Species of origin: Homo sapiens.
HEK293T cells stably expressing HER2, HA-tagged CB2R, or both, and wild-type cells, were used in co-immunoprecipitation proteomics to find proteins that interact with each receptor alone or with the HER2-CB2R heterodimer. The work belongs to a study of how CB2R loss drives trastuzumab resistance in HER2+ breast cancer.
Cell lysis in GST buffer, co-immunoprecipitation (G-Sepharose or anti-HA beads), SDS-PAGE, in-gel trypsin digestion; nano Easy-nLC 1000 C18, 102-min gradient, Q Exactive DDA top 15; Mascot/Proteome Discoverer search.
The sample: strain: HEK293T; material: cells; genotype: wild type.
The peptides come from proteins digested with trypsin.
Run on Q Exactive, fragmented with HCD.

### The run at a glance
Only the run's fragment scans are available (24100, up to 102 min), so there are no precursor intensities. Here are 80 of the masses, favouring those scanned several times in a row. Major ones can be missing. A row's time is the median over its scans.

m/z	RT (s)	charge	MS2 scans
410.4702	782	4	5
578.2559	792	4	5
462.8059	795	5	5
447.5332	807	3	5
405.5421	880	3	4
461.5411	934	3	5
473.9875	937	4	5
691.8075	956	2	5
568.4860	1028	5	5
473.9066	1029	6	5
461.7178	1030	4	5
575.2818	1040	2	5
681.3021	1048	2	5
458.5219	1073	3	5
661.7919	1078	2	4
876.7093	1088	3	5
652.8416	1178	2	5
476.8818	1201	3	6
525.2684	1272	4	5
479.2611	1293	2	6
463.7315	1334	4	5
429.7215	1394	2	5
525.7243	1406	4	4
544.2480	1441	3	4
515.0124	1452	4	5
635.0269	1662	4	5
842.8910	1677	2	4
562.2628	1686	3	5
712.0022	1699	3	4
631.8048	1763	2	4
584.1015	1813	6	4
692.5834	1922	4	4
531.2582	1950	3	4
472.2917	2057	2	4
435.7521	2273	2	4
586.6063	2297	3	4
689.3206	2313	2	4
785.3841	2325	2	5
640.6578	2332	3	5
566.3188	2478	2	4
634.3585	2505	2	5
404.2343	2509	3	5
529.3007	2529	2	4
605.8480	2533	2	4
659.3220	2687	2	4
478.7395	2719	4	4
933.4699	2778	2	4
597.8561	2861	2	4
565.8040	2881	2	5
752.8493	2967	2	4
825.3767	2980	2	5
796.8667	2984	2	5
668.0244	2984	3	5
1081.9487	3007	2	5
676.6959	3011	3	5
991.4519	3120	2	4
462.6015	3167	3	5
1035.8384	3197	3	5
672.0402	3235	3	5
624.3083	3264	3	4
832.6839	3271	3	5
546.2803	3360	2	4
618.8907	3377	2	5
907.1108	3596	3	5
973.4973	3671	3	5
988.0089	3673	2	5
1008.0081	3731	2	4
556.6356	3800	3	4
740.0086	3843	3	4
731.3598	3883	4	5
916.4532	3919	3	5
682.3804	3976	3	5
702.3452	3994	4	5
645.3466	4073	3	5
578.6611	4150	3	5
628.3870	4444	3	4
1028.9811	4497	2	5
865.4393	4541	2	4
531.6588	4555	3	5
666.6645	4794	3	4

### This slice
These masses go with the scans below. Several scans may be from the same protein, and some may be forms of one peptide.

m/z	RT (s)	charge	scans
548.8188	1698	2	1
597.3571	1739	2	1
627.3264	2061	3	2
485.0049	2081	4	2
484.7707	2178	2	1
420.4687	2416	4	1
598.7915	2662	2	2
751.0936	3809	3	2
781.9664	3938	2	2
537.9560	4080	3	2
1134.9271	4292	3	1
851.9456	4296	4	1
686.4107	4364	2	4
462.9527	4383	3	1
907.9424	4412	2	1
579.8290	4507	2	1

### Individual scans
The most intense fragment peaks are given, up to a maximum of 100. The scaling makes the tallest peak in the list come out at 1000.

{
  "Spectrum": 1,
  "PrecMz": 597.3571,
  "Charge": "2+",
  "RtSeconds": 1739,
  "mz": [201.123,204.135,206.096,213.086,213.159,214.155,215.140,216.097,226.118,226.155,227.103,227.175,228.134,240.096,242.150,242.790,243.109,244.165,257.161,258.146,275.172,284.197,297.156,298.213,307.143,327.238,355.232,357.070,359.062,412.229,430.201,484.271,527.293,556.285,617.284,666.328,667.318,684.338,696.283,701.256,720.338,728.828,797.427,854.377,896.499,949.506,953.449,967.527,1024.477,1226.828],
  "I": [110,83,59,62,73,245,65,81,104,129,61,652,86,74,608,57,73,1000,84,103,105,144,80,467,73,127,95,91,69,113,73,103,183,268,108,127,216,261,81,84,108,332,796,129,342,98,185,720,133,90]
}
Peptide matches:
1. ILAVIQGSHQK	very strong
From: Pseudouridylate synthase TRUB2, mitochondrial (TRUB2, O95900)
Fragment assignments: 797.43: y(7) | 967.53: y(9) | 227.18: b(2) | 242.15: internal IQ | 298.21: b(3) | 896.50: y(8) | 556.29: y(5) | 684.34: y(6) | 214.16: internal IQ-CO | 667.32: y(6)-NH3 | 284.20: internal LAV | 666.33: y(6)-H2O | 412.23: y(3) | 275.17: y(2) | 258.15: y(2)-NH3 | 484.27: y(9)^2 | 257.16: y(2)-H2O | 213.16: internal VI

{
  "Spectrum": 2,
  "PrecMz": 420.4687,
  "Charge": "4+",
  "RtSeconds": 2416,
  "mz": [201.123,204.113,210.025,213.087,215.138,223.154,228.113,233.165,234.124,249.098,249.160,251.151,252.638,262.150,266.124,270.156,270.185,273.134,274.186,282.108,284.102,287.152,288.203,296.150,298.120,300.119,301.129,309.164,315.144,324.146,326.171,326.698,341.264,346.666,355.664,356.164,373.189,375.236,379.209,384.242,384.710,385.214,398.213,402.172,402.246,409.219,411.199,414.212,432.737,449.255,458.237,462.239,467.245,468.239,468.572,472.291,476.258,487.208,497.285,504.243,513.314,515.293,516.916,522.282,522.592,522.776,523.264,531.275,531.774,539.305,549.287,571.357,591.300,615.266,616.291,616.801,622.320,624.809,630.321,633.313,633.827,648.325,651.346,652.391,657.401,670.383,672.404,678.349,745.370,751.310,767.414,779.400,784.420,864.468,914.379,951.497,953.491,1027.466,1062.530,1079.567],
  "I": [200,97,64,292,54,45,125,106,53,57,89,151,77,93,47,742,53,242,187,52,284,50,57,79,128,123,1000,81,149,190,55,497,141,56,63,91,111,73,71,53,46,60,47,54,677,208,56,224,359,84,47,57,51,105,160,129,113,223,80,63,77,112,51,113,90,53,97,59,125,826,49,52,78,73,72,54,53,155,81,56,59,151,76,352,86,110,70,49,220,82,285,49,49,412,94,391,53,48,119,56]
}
Peptide matches:
1. LYHWQSPDIHQVR	very strong
From: GDP-fucose protein O-fucosyltransferase 2 (POFUT2, Q9Y2G5)
Fragment assignments: 301.13: internal YH | 539.31: y(4) | 270.16: y(4)^2 | 402.25: y(3) | 326.70: y(5)^2 | 864.47: y(7) | 951.50: y(8) | 432.74: y(7)^2 | 652.39: y(5) | 213.09: internal PD | 767.41: y(6) | 273.13: internal YH-CO | 414.21: b(3) | 487.21: internal YHW | 324.15: internal HW | 274.19: y(2) | 468.57: y(11)^3 isotope | 624.81: y(10)-NH3^2 | 251.15: internal IH | 315.14: internal WQ | 531.77: y(9)-NH3^2 | 300.12: internal SPD | 1062.53: y(9)-NH3 | 522.28: y(4)-NH3 | 476.26: y(8)^2 | 468.24: y(11)^3 | 356.16: b(5)-NH3^2 | 522.59: y(12)^3 | 249.16: a(2) | 296.15: internal HW-CO | 615.27: internal YHWQ | 379.21: internal IHQ | 385.21: y(3)-NH3 | 531.28: y(9)-H2O^2 | 633.31: y(10)^2 | 1079.57: y(9) | 326.17: internal PDI | 282.11: internal SPD-H2O | 467.25: y(8)-H2O^2 | 287.15: internal WQ-CO | 1027.47: b(8) | 266.12: internal HQ | 223.15: internal IH-CO

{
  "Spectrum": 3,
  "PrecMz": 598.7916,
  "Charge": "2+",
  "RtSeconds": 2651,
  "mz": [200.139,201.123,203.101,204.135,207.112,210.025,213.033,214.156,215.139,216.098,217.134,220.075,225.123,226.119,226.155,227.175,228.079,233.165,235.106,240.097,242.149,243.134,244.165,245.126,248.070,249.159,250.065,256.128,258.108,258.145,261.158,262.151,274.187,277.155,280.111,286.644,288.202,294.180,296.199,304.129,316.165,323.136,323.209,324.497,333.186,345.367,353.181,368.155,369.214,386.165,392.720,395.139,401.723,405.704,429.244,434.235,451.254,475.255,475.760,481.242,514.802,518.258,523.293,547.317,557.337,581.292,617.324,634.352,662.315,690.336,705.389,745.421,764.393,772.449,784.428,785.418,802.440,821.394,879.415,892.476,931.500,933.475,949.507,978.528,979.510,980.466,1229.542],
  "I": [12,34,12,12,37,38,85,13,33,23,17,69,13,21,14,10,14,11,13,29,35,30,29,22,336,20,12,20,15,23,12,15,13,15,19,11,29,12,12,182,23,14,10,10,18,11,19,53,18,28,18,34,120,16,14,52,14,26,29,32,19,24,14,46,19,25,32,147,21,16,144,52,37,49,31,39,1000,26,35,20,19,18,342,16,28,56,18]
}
Peptide matches:
1. SC[Carbamidomethyl]FPASLTASR	very strong
From: 7SK snRNA methylphosphate capping enzyme (MEPCE, Q7L2J0)
Fragment assignments: 802.44: y(8) | 949.51: y(9) | 248.07: b(2) | 634.35: y(6) | 705.39: y(7) | 401.72: y(8)^2 | 220.08: a(2) | 434.24: y(4) | 547.32: y(5) | 785.42: y(8)-NH3 | 395.14: b(3) | 201.12: internal SL | 215.14: internal LT | 617.32: y(6)-NH3 | 784.43: y(8)-H2O | 475.76: y(9)^2 isotope | 475.26: y(9)^2 | 316.17: y(3)-NH3 | 245.13: y(2)-NH3 | 256.13: internal PAS | 931.50: y(9)-H2O | 333.19: y(3) | 369.21: internal PASL | 392.72: y(8)-H2O^2 | 262.15: y(2)

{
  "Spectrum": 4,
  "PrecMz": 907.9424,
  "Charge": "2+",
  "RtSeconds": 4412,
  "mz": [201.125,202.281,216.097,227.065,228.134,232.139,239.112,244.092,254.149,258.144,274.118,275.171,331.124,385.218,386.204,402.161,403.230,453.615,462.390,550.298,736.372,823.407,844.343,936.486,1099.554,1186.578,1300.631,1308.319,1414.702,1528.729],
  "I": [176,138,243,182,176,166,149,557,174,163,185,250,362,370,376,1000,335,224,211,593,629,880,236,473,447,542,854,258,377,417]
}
Peptide matches:
1. ASQDINSYLSWFQQK	very strong
Fragment assignments: 402.16: b(4) | 823.41: y(6) | 1300.63: y(10) | 736.37: y(5) | 550.30: y(4) | 244.09: internal QD | 1186.58: y(9) | 936.49: y(7) | 1099.55: y(8) | 1528.73: y(12) | 386.20: y(3)-NH3 | 385.22: y(3)-H2O | 331.12: internal SQD | 403.23: y(3) | 275.17: y(2) | 216.10: internal SQ | 274.12: internal SW | 228.13: internal IN | 201.13: internal LS | 258.14: y(2)-NH3

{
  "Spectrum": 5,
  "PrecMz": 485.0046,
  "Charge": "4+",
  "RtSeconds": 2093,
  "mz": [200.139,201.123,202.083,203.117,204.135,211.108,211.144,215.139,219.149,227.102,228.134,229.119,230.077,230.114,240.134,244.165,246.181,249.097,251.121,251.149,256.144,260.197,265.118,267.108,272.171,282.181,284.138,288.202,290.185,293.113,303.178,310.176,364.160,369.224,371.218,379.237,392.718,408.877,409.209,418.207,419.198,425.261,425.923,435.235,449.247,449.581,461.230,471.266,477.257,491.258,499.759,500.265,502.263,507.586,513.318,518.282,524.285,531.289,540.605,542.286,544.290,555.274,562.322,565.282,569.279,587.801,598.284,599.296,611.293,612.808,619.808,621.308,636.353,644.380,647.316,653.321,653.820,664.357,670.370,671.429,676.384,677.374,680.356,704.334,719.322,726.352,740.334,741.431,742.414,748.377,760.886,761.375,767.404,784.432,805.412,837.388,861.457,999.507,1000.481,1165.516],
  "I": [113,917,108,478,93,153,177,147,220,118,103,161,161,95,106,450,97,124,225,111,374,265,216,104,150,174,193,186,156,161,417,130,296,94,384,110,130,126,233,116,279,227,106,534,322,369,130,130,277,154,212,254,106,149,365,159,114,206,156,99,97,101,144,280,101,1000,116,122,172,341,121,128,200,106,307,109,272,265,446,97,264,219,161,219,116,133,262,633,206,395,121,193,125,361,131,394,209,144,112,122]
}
Peptide matches:
1. [Carbamidomethyl]-IFVGGIKEDTEEHHLR	very weak
2. [Carbamidomethyl]-LFVGGIKEDTEEHHLR	very weak
From: Heterogeneous nuclear ribonucleoproteins A2/B1 (HNRNPA2B1, P22626) (or a close relative), if the peptide is right
Fragment assignments (top candidate): 647.32: y(10)^2 | 500.27: b(9)-NH3^2 | 425.26: y(3) | 499.76: b(9)-H2O^2 | 531.29: b(5) | 288.20: y(2) | 540.61: y(14)^3 | 290.19: a(2) | 507.59: y(13)^3 | 562.32: y(4) | 999.51: b(9)-NH3 | 461.23: y(7)^2 | 1165.52: y(9) | 760.89: y(13)^2 | 644.38: b(6)

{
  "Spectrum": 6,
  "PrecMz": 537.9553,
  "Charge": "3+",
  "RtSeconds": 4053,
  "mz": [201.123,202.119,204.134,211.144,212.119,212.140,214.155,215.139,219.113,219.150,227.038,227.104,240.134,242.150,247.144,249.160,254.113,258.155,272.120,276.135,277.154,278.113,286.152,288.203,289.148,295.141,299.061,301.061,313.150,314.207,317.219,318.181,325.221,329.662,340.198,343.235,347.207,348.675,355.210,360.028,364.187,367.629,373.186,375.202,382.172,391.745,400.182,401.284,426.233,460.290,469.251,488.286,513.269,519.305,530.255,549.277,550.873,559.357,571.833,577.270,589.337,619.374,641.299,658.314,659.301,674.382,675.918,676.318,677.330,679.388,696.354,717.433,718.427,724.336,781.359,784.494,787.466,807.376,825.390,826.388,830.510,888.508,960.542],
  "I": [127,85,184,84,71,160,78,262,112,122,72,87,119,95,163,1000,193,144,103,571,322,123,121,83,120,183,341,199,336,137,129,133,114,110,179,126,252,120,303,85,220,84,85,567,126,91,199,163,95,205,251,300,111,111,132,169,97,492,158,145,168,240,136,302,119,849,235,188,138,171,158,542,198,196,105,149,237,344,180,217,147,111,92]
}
Peptide matches:
1. TRDGFFTLDSALLR	very strong
From: Pseudouridylate synthase TRUB2, mitochondrial (TRUB2, O95900)
Fragment assignments: 674.38: y(6) | 559.36: y(5) | 807.38: b(7)-H2O | 787.47: y(7) | 724.34: b(6) | 825.39: b(7) | 549.28: a(5) | 401.28: y(3) | 577.27: b(5) | 258.16: b(2) | 888.51: y(8) | 373.19: b(3) | 288.20: y(2)

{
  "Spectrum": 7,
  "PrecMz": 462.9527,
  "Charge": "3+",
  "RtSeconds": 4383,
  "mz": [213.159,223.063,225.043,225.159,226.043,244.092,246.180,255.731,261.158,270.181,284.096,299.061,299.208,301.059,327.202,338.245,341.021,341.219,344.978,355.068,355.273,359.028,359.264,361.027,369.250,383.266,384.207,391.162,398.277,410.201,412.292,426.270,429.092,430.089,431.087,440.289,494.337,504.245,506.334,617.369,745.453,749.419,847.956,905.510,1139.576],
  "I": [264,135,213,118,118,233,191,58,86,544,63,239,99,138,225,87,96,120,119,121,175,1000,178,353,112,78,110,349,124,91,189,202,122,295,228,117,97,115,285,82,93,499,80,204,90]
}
Peptide matches:
1. IVGLVGVDQFLVK	very strong
From: Elongation factor 2 (EEF2, P13639)
Fragment assignments: 270.18: b(3) | 749.42: y(6) | 391.16: internal DQF | 506.33: y(4) | 213.16: b(2) | 327.20: internal GLVG | 905.51: y(8) | 246.18: y(2) | 359.26: y(3) | 355.27: a(4) | 504.25: internal DQFL | 369.25: internal VGLV | 617.37: y(5)-NH3 | 383.27: b(4)

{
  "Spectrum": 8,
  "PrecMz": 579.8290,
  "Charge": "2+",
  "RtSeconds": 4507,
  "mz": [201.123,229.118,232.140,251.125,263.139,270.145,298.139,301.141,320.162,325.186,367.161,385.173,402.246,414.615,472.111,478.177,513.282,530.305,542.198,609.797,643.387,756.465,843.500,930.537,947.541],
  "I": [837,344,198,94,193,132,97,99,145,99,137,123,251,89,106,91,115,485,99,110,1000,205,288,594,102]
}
Peptide matches:
1. DLSSLLQAVGR	very strong
From: Exportin-6 (XPO6, Q96QU8)
Fragment assignments: 643.39: y(6) | 201.12: a(2) | 930.54: y(9) | 530.31: y(5) | 229.12: b(2) | 843.50: y(8) | 402.25: y(4) | 756.47: y(7) | 232.14: y(2) | 385.17: b(4)-H2O | 513.28: y(5)-NH3 | 298.14: b(3)-H2O

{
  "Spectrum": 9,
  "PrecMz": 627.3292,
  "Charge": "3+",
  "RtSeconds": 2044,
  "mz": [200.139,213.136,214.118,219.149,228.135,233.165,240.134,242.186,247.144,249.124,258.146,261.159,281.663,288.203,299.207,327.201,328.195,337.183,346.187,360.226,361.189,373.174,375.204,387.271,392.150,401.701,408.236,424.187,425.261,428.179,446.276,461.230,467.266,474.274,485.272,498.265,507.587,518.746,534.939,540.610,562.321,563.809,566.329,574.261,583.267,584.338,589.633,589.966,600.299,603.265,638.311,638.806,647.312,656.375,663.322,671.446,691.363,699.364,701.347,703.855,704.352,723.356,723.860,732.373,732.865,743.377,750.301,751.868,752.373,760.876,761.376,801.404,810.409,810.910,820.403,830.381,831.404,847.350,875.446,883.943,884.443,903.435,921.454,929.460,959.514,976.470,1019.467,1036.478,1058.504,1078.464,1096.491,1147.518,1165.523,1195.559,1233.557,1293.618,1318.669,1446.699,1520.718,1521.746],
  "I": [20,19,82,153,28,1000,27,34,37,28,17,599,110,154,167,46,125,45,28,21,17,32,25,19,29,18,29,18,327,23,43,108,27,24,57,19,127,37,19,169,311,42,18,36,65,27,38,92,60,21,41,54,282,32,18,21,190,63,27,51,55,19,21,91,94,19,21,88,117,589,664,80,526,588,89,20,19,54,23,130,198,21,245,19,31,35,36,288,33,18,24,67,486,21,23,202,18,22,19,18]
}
Peptide matches:
1. IFVGGIKEDTEEHHLR	weak
2. LFVGGIKEDTEEHHLR	weak
From: Heterogeneous nuclear ribonucleoproteins A2/B1 (HNRNPA2B1, P22626) (or a close relative)
Fragment assignments (top candidate): 233.17: a(2) | 761.38: y(13)^2 isotope | 261.16: b(2) | 760.88: y(13)^2 | 810.91: y(14)^2 isotope | 810.41: y(14)^2 | 1165.52: y(9) | 425.26: y(3) | 562.32: y(4) | 1036.48: y(8) | 647.31: y(10)^2 | 921.45: y(7) | 1293.62: y(10) | 884.44: y(15)^2 isotope | 691.36: y(5) | 540.61: y(14)^3 | 299.21: internal GIK | 288.20: y(2) | 219.15: internal FV-CO | 883.94: y(15)^2 | 507.59: y(13)^3 | 752.37: y(13)-NH3^2 | 281.66: y(4)^2 | 461.23: y(7)^2 | 732.37: y(12)^2 | 820.40: y(6) | 751.87: y(13)-H2O^2 | 214.12: internal VGG | 801.40: y(14)-H2O^2 | 1147.52: y(9)-H2O | 583.27: y(9)^2 | 704.35: y(11)^2 isotope | 638.81: y(10)-NH3^2 | 703.86: y(11)^2 | 327.20: internal VGGI | 337.18: y(5)-H2O^2 | 446.28: a(5) | 638.31: y(10)-H2O^2 | 589.63: y(15)^3 | 518.75: y(8)^2 | 247.14: internal FV | 574.26: y(9)-H2O^2 | 242.19: internal IK | 373.17: internal KED | 959.51: b(9) | 408.24: y(3)-NH3 | 228.14: internal GGI | 346.19: y(5)^2 | 240.13: internal KE-H2O | 474.27: b(5) | 1446.70: y(12)-NH3 | 360.23: b(3) | 723.86: y(12)-NH3^2 | 903.44: y(7)-H2O | 213.14: y(3)^2 | 723.36: y(12)-H2O^2 | 401.70: y(6)-H2O^2 | 1318.67: b(12) | 258.15: internal KE | 361.19: internal FVGG

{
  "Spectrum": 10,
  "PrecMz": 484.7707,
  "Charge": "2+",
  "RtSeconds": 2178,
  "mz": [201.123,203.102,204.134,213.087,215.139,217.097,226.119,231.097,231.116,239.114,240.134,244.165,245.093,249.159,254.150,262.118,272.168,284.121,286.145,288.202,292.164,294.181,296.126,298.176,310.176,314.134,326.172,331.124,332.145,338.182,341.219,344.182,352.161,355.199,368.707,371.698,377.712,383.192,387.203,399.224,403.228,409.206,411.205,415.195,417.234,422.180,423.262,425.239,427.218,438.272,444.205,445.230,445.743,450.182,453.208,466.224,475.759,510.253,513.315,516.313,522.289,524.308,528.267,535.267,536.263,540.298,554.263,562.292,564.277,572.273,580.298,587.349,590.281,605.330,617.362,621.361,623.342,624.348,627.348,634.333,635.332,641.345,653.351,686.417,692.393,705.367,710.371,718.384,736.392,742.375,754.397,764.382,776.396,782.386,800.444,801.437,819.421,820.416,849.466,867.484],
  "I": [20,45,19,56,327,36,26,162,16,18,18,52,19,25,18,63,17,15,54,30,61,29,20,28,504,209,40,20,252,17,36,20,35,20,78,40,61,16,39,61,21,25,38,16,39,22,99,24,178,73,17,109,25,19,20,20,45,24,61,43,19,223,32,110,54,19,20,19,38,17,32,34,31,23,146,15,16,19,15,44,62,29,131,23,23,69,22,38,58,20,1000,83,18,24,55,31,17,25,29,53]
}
Peptide matches:
1. TLTETIYK	very strong
From: 7SK snRNA methylphosphate capping enzyme (MEPCE, Q7L2J0)
Fragment assignments: 754.40: y(6) | 310.18: y(2) | 215.14: b(2) | 332.15: internal TET | 524.31: y(4) | 314.13: internal TET-H2O | 427.22: b(4)-H2O | 231.10: internal TE | 653.35: y(5) | 445.23: b(4) | 423.26: y(3) | 292.16: y(2)-H2O | 736.39: y(6)-H2O | 213.09: internal TE-H2O | 867.48: y(7) | 475.76: precursor-H2O^2 | 203.10: internal TE-CO | 326.17: internal LTE-H2O | 417.23: a(4) | 528.27: b(5)-H2O | 849.47: y(7)-H2O | 641.35: b(6)-H2O | 298.18: b(3)-H2O | 425.24: y(7)-H2O^2 | 344.18: internal LTE

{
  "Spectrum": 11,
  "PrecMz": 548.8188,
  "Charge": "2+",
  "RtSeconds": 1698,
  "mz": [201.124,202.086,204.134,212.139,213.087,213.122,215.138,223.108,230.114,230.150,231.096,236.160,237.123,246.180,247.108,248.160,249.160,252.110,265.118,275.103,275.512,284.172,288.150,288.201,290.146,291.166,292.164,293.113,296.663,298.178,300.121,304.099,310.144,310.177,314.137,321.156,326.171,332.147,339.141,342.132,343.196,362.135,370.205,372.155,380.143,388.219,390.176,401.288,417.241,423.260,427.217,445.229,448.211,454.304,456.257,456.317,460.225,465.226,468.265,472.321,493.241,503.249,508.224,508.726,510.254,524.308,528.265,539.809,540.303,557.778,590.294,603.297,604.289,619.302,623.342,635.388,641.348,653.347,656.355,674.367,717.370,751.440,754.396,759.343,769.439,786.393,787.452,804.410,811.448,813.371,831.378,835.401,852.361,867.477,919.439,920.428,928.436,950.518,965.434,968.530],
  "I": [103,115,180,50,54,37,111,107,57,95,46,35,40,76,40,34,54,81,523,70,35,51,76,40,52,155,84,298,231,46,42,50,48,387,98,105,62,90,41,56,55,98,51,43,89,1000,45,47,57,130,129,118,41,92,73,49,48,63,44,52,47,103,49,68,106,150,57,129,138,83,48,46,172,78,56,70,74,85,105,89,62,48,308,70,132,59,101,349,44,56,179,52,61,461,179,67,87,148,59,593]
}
Compared with scan 10, the neutral mass is about 128.10 Da heavier. Recurring here: scan 10's y(2), y(3), y(4), y(5), y(6) and y(7).
Peptide matches:
1. KTLTETIYK	very strong
From: 7SK snRNA methylphosphate capping enzyme (MEPCE, Q7L2J0)
Fragment assignments: 968.53: y(8) | 867.48: y(7) | 310.18: y(2) | 754.40: y(6) | 524.31: y(4) | 950.52: b(8) | 540.30: precursor-NH3^2 | 769.44: b(7)-H2O | 423.26: y(3) | 539.81: precursor-H2O^2 | 445.23: internal TLTE | 656.36: b(6)-H2O | 787.45: b(7) | 314.14: internal TET-H2O | 230.15: b(2) | 332.15: internal TET | 674.37: b(6) | 653.35: y(5) | 292.16: y(2)-H2O | 212.14: b(2)-H2O | 213.12: b(2)-NH3

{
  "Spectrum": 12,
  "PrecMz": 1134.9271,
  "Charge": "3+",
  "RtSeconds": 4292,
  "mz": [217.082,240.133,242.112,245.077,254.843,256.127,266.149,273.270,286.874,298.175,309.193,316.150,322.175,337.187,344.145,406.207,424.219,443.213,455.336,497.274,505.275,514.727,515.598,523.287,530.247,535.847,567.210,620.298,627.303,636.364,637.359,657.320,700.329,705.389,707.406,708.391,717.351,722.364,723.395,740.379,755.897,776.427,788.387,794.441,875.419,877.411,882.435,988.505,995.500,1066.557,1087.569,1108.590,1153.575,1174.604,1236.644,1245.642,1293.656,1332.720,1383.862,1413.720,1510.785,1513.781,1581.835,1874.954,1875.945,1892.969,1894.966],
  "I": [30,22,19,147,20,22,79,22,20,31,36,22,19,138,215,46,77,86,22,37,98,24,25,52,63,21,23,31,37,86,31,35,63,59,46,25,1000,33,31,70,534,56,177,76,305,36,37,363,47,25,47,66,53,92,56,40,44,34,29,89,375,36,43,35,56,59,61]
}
Peptide matches:
1. DEVVSPLPSALQGPSGSLSAPPAASVISAPPSSSSR	very strong
From: 7SK snRNA methylphosphate capping enzyme (MEPCE, Q7L2J0)
Fragment assignments: 717.35: y(7) | 755.90: y(16)^2 | 1510.79: y(16) | 988.51: y(10) | 875.42: y(9) | 344.15: b(3) | 788.39: y(8) | 245.08: b(2) | 337.19: internal APPA | 1174.60: y(12) | 1413.72: y(15) | 443.21: b(4) | 266.15: internal APP | 424.22: internal PPAAS | 740.38: b(7) | 1108.59: b(11) | 700.33: y(7)-NH3 | 530.25: b(5) | 1892.97: b(20) | 1236.64: b(12) | 1875.95: b(20)-NH3 | 523.29: internal PPAASV | 995.50: b(10) | 1087.57: y(11) | 1293.66: b(13) | 1581.84: y(17) | 1245.64: y(13) | 627.30: b(6) | 497.27: internal PSALQ | 1874.95: b(20)-H2O | 722.36: b(7)-H2O | 298.18: internal SPL | 620.30: y(6) | 217.08: a(2) | 240.13: internal PAA | 256.13: internal PSA | 316.15: a(3) | 242.11: internal GPS

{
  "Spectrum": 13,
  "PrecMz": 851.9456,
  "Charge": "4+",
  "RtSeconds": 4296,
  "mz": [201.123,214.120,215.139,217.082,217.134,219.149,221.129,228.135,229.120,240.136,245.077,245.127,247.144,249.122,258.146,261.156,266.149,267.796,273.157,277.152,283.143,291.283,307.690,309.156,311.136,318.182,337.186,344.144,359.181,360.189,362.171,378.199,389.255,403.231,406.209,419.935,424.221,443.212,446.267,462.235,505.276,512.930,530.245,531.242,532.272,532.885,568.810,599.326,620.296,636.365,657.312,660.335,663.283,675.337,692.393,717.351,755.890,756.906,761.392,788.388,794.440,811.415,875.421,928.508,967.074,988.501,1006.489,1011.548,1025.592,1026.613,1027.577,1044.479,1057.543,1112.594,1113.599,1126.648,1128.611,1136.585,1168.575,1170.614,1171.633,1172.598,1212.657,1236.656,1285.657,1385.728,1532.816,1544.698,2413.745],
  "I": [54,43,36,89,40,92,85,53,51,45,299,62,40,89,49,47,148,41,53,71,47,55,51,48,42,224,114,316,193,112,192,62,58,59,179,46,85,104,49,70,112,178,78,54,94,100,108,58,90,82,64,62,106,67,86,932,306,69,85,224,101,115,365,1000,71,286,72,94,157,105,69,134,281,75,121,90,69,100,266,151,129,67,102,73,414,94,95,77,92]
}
Peptide matches:
1. DEVVSPLPSALQGPSGSLSAPPAASVISAPPSSSSR via the M+2 peak	strong
From: 7SK snRNA methylphosphate capping enzyme (MEPCE, Q7L2J0)
Fragment assignments: 717.35: y(7) | 875.42: y(9) | 344.14: b(3) | 755.89: y(16)^2 | 245.08: b(2) | 988.50: y(10) | 788.39: y(8) | 359.18: y(7)^2 | 266.15: internal APP | 337.19: internal APPA | 443.21: b(4) | 620.30: y(6) | 217.08: a(2) | 424.22: internal PPAAS | 530.25: b(5) | 245.13: y(2)-NH3 | 258.15: internal GSL

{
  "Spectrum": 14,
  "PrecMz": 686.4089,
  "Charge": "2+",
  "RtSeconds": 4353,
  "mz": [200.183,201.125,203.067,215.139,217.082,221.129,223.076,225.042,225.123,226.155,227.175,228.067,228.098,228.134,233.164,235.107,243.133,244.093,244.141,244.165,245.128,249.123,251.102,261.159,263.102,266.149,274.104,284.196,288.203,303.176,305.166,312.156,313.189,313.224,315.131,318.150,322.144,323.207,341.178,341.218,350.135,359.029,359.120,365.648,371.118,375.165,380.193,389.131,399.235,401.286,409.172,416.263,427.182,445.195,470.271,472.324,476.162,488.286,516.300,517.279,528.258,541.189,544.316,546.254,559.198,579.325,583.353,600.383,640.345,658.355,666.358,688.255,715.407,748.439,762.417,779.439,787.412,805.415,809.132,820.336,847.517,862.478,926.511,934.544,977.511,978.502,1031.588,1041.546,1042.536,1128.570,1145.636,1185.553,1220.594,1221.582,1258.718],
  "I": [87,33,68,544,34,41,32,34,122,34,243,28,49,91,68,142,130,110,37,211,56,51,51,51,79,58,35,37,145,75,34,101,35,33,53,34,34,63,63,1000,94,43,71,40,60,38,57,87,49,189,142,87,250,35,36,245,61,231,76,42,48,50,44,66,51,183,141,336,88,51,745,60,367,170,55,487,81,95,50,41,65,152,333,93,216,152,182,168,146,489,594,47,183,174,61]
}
Peptide matches:
1. LLGGPSVFIFPPK	very weak
2. LLGGPSVFLFPPK	very weak
3. ILGGPSVFIFPPK	very weak
Fragment assignments (top candidate): 341.22: b(4) | 1145.64: y(11) | 227.18: b(2) | 488.29: y(4) | 244.17: y(2) | 1031.59: b(10) | 748.44: y(6) | 934.54: y(8) | 228.13: internal LGG | 516.30: y(9)^2 | 323.21: b(4)-H2O | 1258.72: y(12) | 544.32: internal PSVFI | 284.20: b(3) | 226.16: y(2)-H2O | 313.22: a(4)

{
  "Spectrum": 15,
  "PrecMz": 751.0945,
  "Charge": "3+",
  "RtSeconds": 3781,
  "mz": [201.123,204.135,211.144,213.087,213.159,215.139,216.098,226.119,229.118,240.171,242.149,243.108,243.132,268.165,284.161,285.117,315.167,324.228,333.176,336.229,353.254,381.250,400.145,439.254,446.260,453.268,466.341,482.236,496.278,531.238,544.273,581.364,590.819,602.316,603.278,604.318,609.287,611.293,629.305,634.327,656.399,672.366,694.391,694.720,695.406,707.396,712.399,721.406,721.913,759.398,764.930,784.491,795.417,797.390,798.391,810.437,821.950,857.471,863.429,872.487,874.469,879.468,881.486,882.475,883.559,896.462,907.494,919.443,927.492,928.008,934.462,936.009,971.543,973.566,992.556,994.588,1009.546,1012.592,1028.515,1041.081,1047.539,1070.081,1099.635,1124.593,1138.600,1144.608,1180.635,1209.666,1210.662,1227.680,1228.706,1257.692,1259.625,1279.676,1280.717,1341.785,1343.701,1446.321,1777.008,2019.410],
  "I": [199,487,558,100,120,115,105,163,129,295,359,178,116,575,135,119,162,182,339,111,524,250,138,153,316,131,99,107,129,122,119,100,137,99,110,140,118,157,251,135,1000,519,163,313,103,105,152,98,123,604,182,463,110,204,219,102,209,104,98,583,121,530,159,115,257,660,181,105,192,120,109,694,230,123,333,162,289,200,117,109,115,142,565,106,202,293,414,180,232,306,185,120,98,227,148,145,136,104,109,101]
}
Peptide matches:
1. IGPILDNSTLQSEVKPILEK[Carbamidomethyl]	weak
2. IGPILDNSTLQSEVKPILE[Carbamidomethyl]K	very weak
From: Serine/threonine-protein phosphatase 2A 65 kDa regulatory subunit A alpha isoform (PPP2R1A, P30153), if the peptide is right
Fragment assignments (top candidate): 656.40: y(5) | 936.01: y(16)^2 | 268.17: b(3) | 1099.64: y(9) | 879.47: y(15)^2 | 353.25: a(4) | 204.14: y(1) | 784.49: y(6) | 333.18: y(2) | 992.56: y(17)^2 | 446.26: y(3) | 694.72: y(18)^3 isotope | 1227.68: y(10) | 240.17: a(3) | 883.56: y(7) | 381.25: b(4) | 1210.66: y(10)-NH3 | 821.95: y(14)^2 | 1012.59: y(8) | 927.49: y(16)-NH3^2 | 764.93: y(13)^2 | 324.23: internal PIL | 1209.67: y(10)-H2O | 694.39: y(18)^3 | 994.59: y(8)-H2O | 315.17: y(2)-H2O | 439.25: internal PILD | 453.27: internal PILE | 721.91: y(12)^2 isotope | 1041.08: y(18)^2 | 810.44: b(8) | 721.41: y(12)^2

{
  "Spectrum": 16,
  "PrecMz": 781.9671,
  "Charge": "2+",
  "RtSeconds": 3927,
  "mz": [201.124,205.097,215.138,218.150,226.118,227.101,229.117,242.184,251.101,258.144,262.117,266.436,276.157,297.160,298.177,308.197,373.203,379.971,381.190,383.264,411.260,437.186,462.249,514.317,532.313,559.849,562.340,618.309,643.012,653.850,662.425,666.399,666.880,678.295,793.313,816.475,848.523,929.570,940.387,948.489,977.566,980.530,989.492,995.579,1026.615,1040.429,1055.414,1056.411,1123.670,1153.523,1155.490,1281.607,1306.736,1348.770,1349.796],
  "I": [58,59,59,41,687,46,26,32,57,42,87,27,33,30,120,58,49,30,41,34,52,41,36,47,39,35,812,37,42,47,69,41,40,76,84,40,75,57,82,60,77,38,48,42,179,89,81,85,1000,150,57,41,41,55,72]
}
Peptide matches:
1. TIPQPPILQLSVEK	very strong
From: Protein transport protein Sec24A (SEC24A, O95486)
Fragment assignments: 1123.67: y(10) | 562.34: y(10)^2 | 226.12: internal PQ | 1026.62: y(9) | 662.43: internal PPILQL | 215.14: b(2) | 308.20: internal PPI | 201.12: internal LS | 929.57: y(8) | 1348.77: y(12) | 258.14: y(2)-H2O | 816.48: y(7) | 462.25: y(4) | 276.16: y(2) | 229.12: internal VE

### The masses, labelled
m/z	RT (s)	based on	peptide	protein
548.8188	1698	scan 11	KTLTETIYK	MEPCE
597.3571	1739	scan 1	ILAVIQGSHQK	TRUB2
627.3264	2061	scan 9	IFVGGIKEDTEEHHLR (I or L uncertain)	HNRNPA2B1 (or a close relative)
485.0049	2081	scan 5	[Carbamidomethyl]-IFVGGIKEDTEEHHLR (only a guess)	HNRNPA2B1 (or a close relative), if the peptide is right
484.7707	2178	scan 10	TLTETIYK	MEPCE
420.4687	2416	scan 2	LYHWQSPDIHQVR	POFUT2
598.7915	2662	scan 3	SC[Carbamidomethyl]FPASLTASR	MEPCE
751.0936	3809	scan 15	IGPILDNSTLQSEVKPILEK[Carbamidomethyl] (uncertain)	PPP2R1A, if the peptide is right
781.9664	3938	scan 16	TIPQPPILQLSVEK	SEC24A
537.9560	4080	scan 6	TRDGFFTLDSALLR	TRUB2
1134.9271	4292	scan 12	DEVVSPLPSALQGPSGSLSAPPAASVISAPPSSSSR	MEPCE
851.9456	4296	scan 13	DEVVSPLPSALQGPSGSLSAPPAASVISAPPSSSSR via the M+2 peak	MEPCE
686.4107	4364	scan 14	LLGGPSVFIFPPK (I or L uncertain)	-
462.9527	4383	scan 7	IVGLVGVDQFLVK	EEF2
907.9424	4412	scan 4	ASQDINSYLSWFQQK	-
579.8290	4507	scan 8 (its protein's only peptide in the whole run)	DLSSLLQAVGR	XPO6 (rests on one peptide)

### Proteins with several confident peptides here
- Scans 1 and 6: 2 peptides of Pseudouridylate synthase TRUB2, mitochondrial (TRUB2, O95900). These scans cover residues 164-174 and 258-271 of its 331 residues.
- Scans 3, 10, 11, 12 and 13: 4 peptides of 7SK snRNA methylphosphate capping enzyme (MEPCE, Q7L2J0). These scans cover residues 326-361, 521-531 and 627-635 of its 689 residues.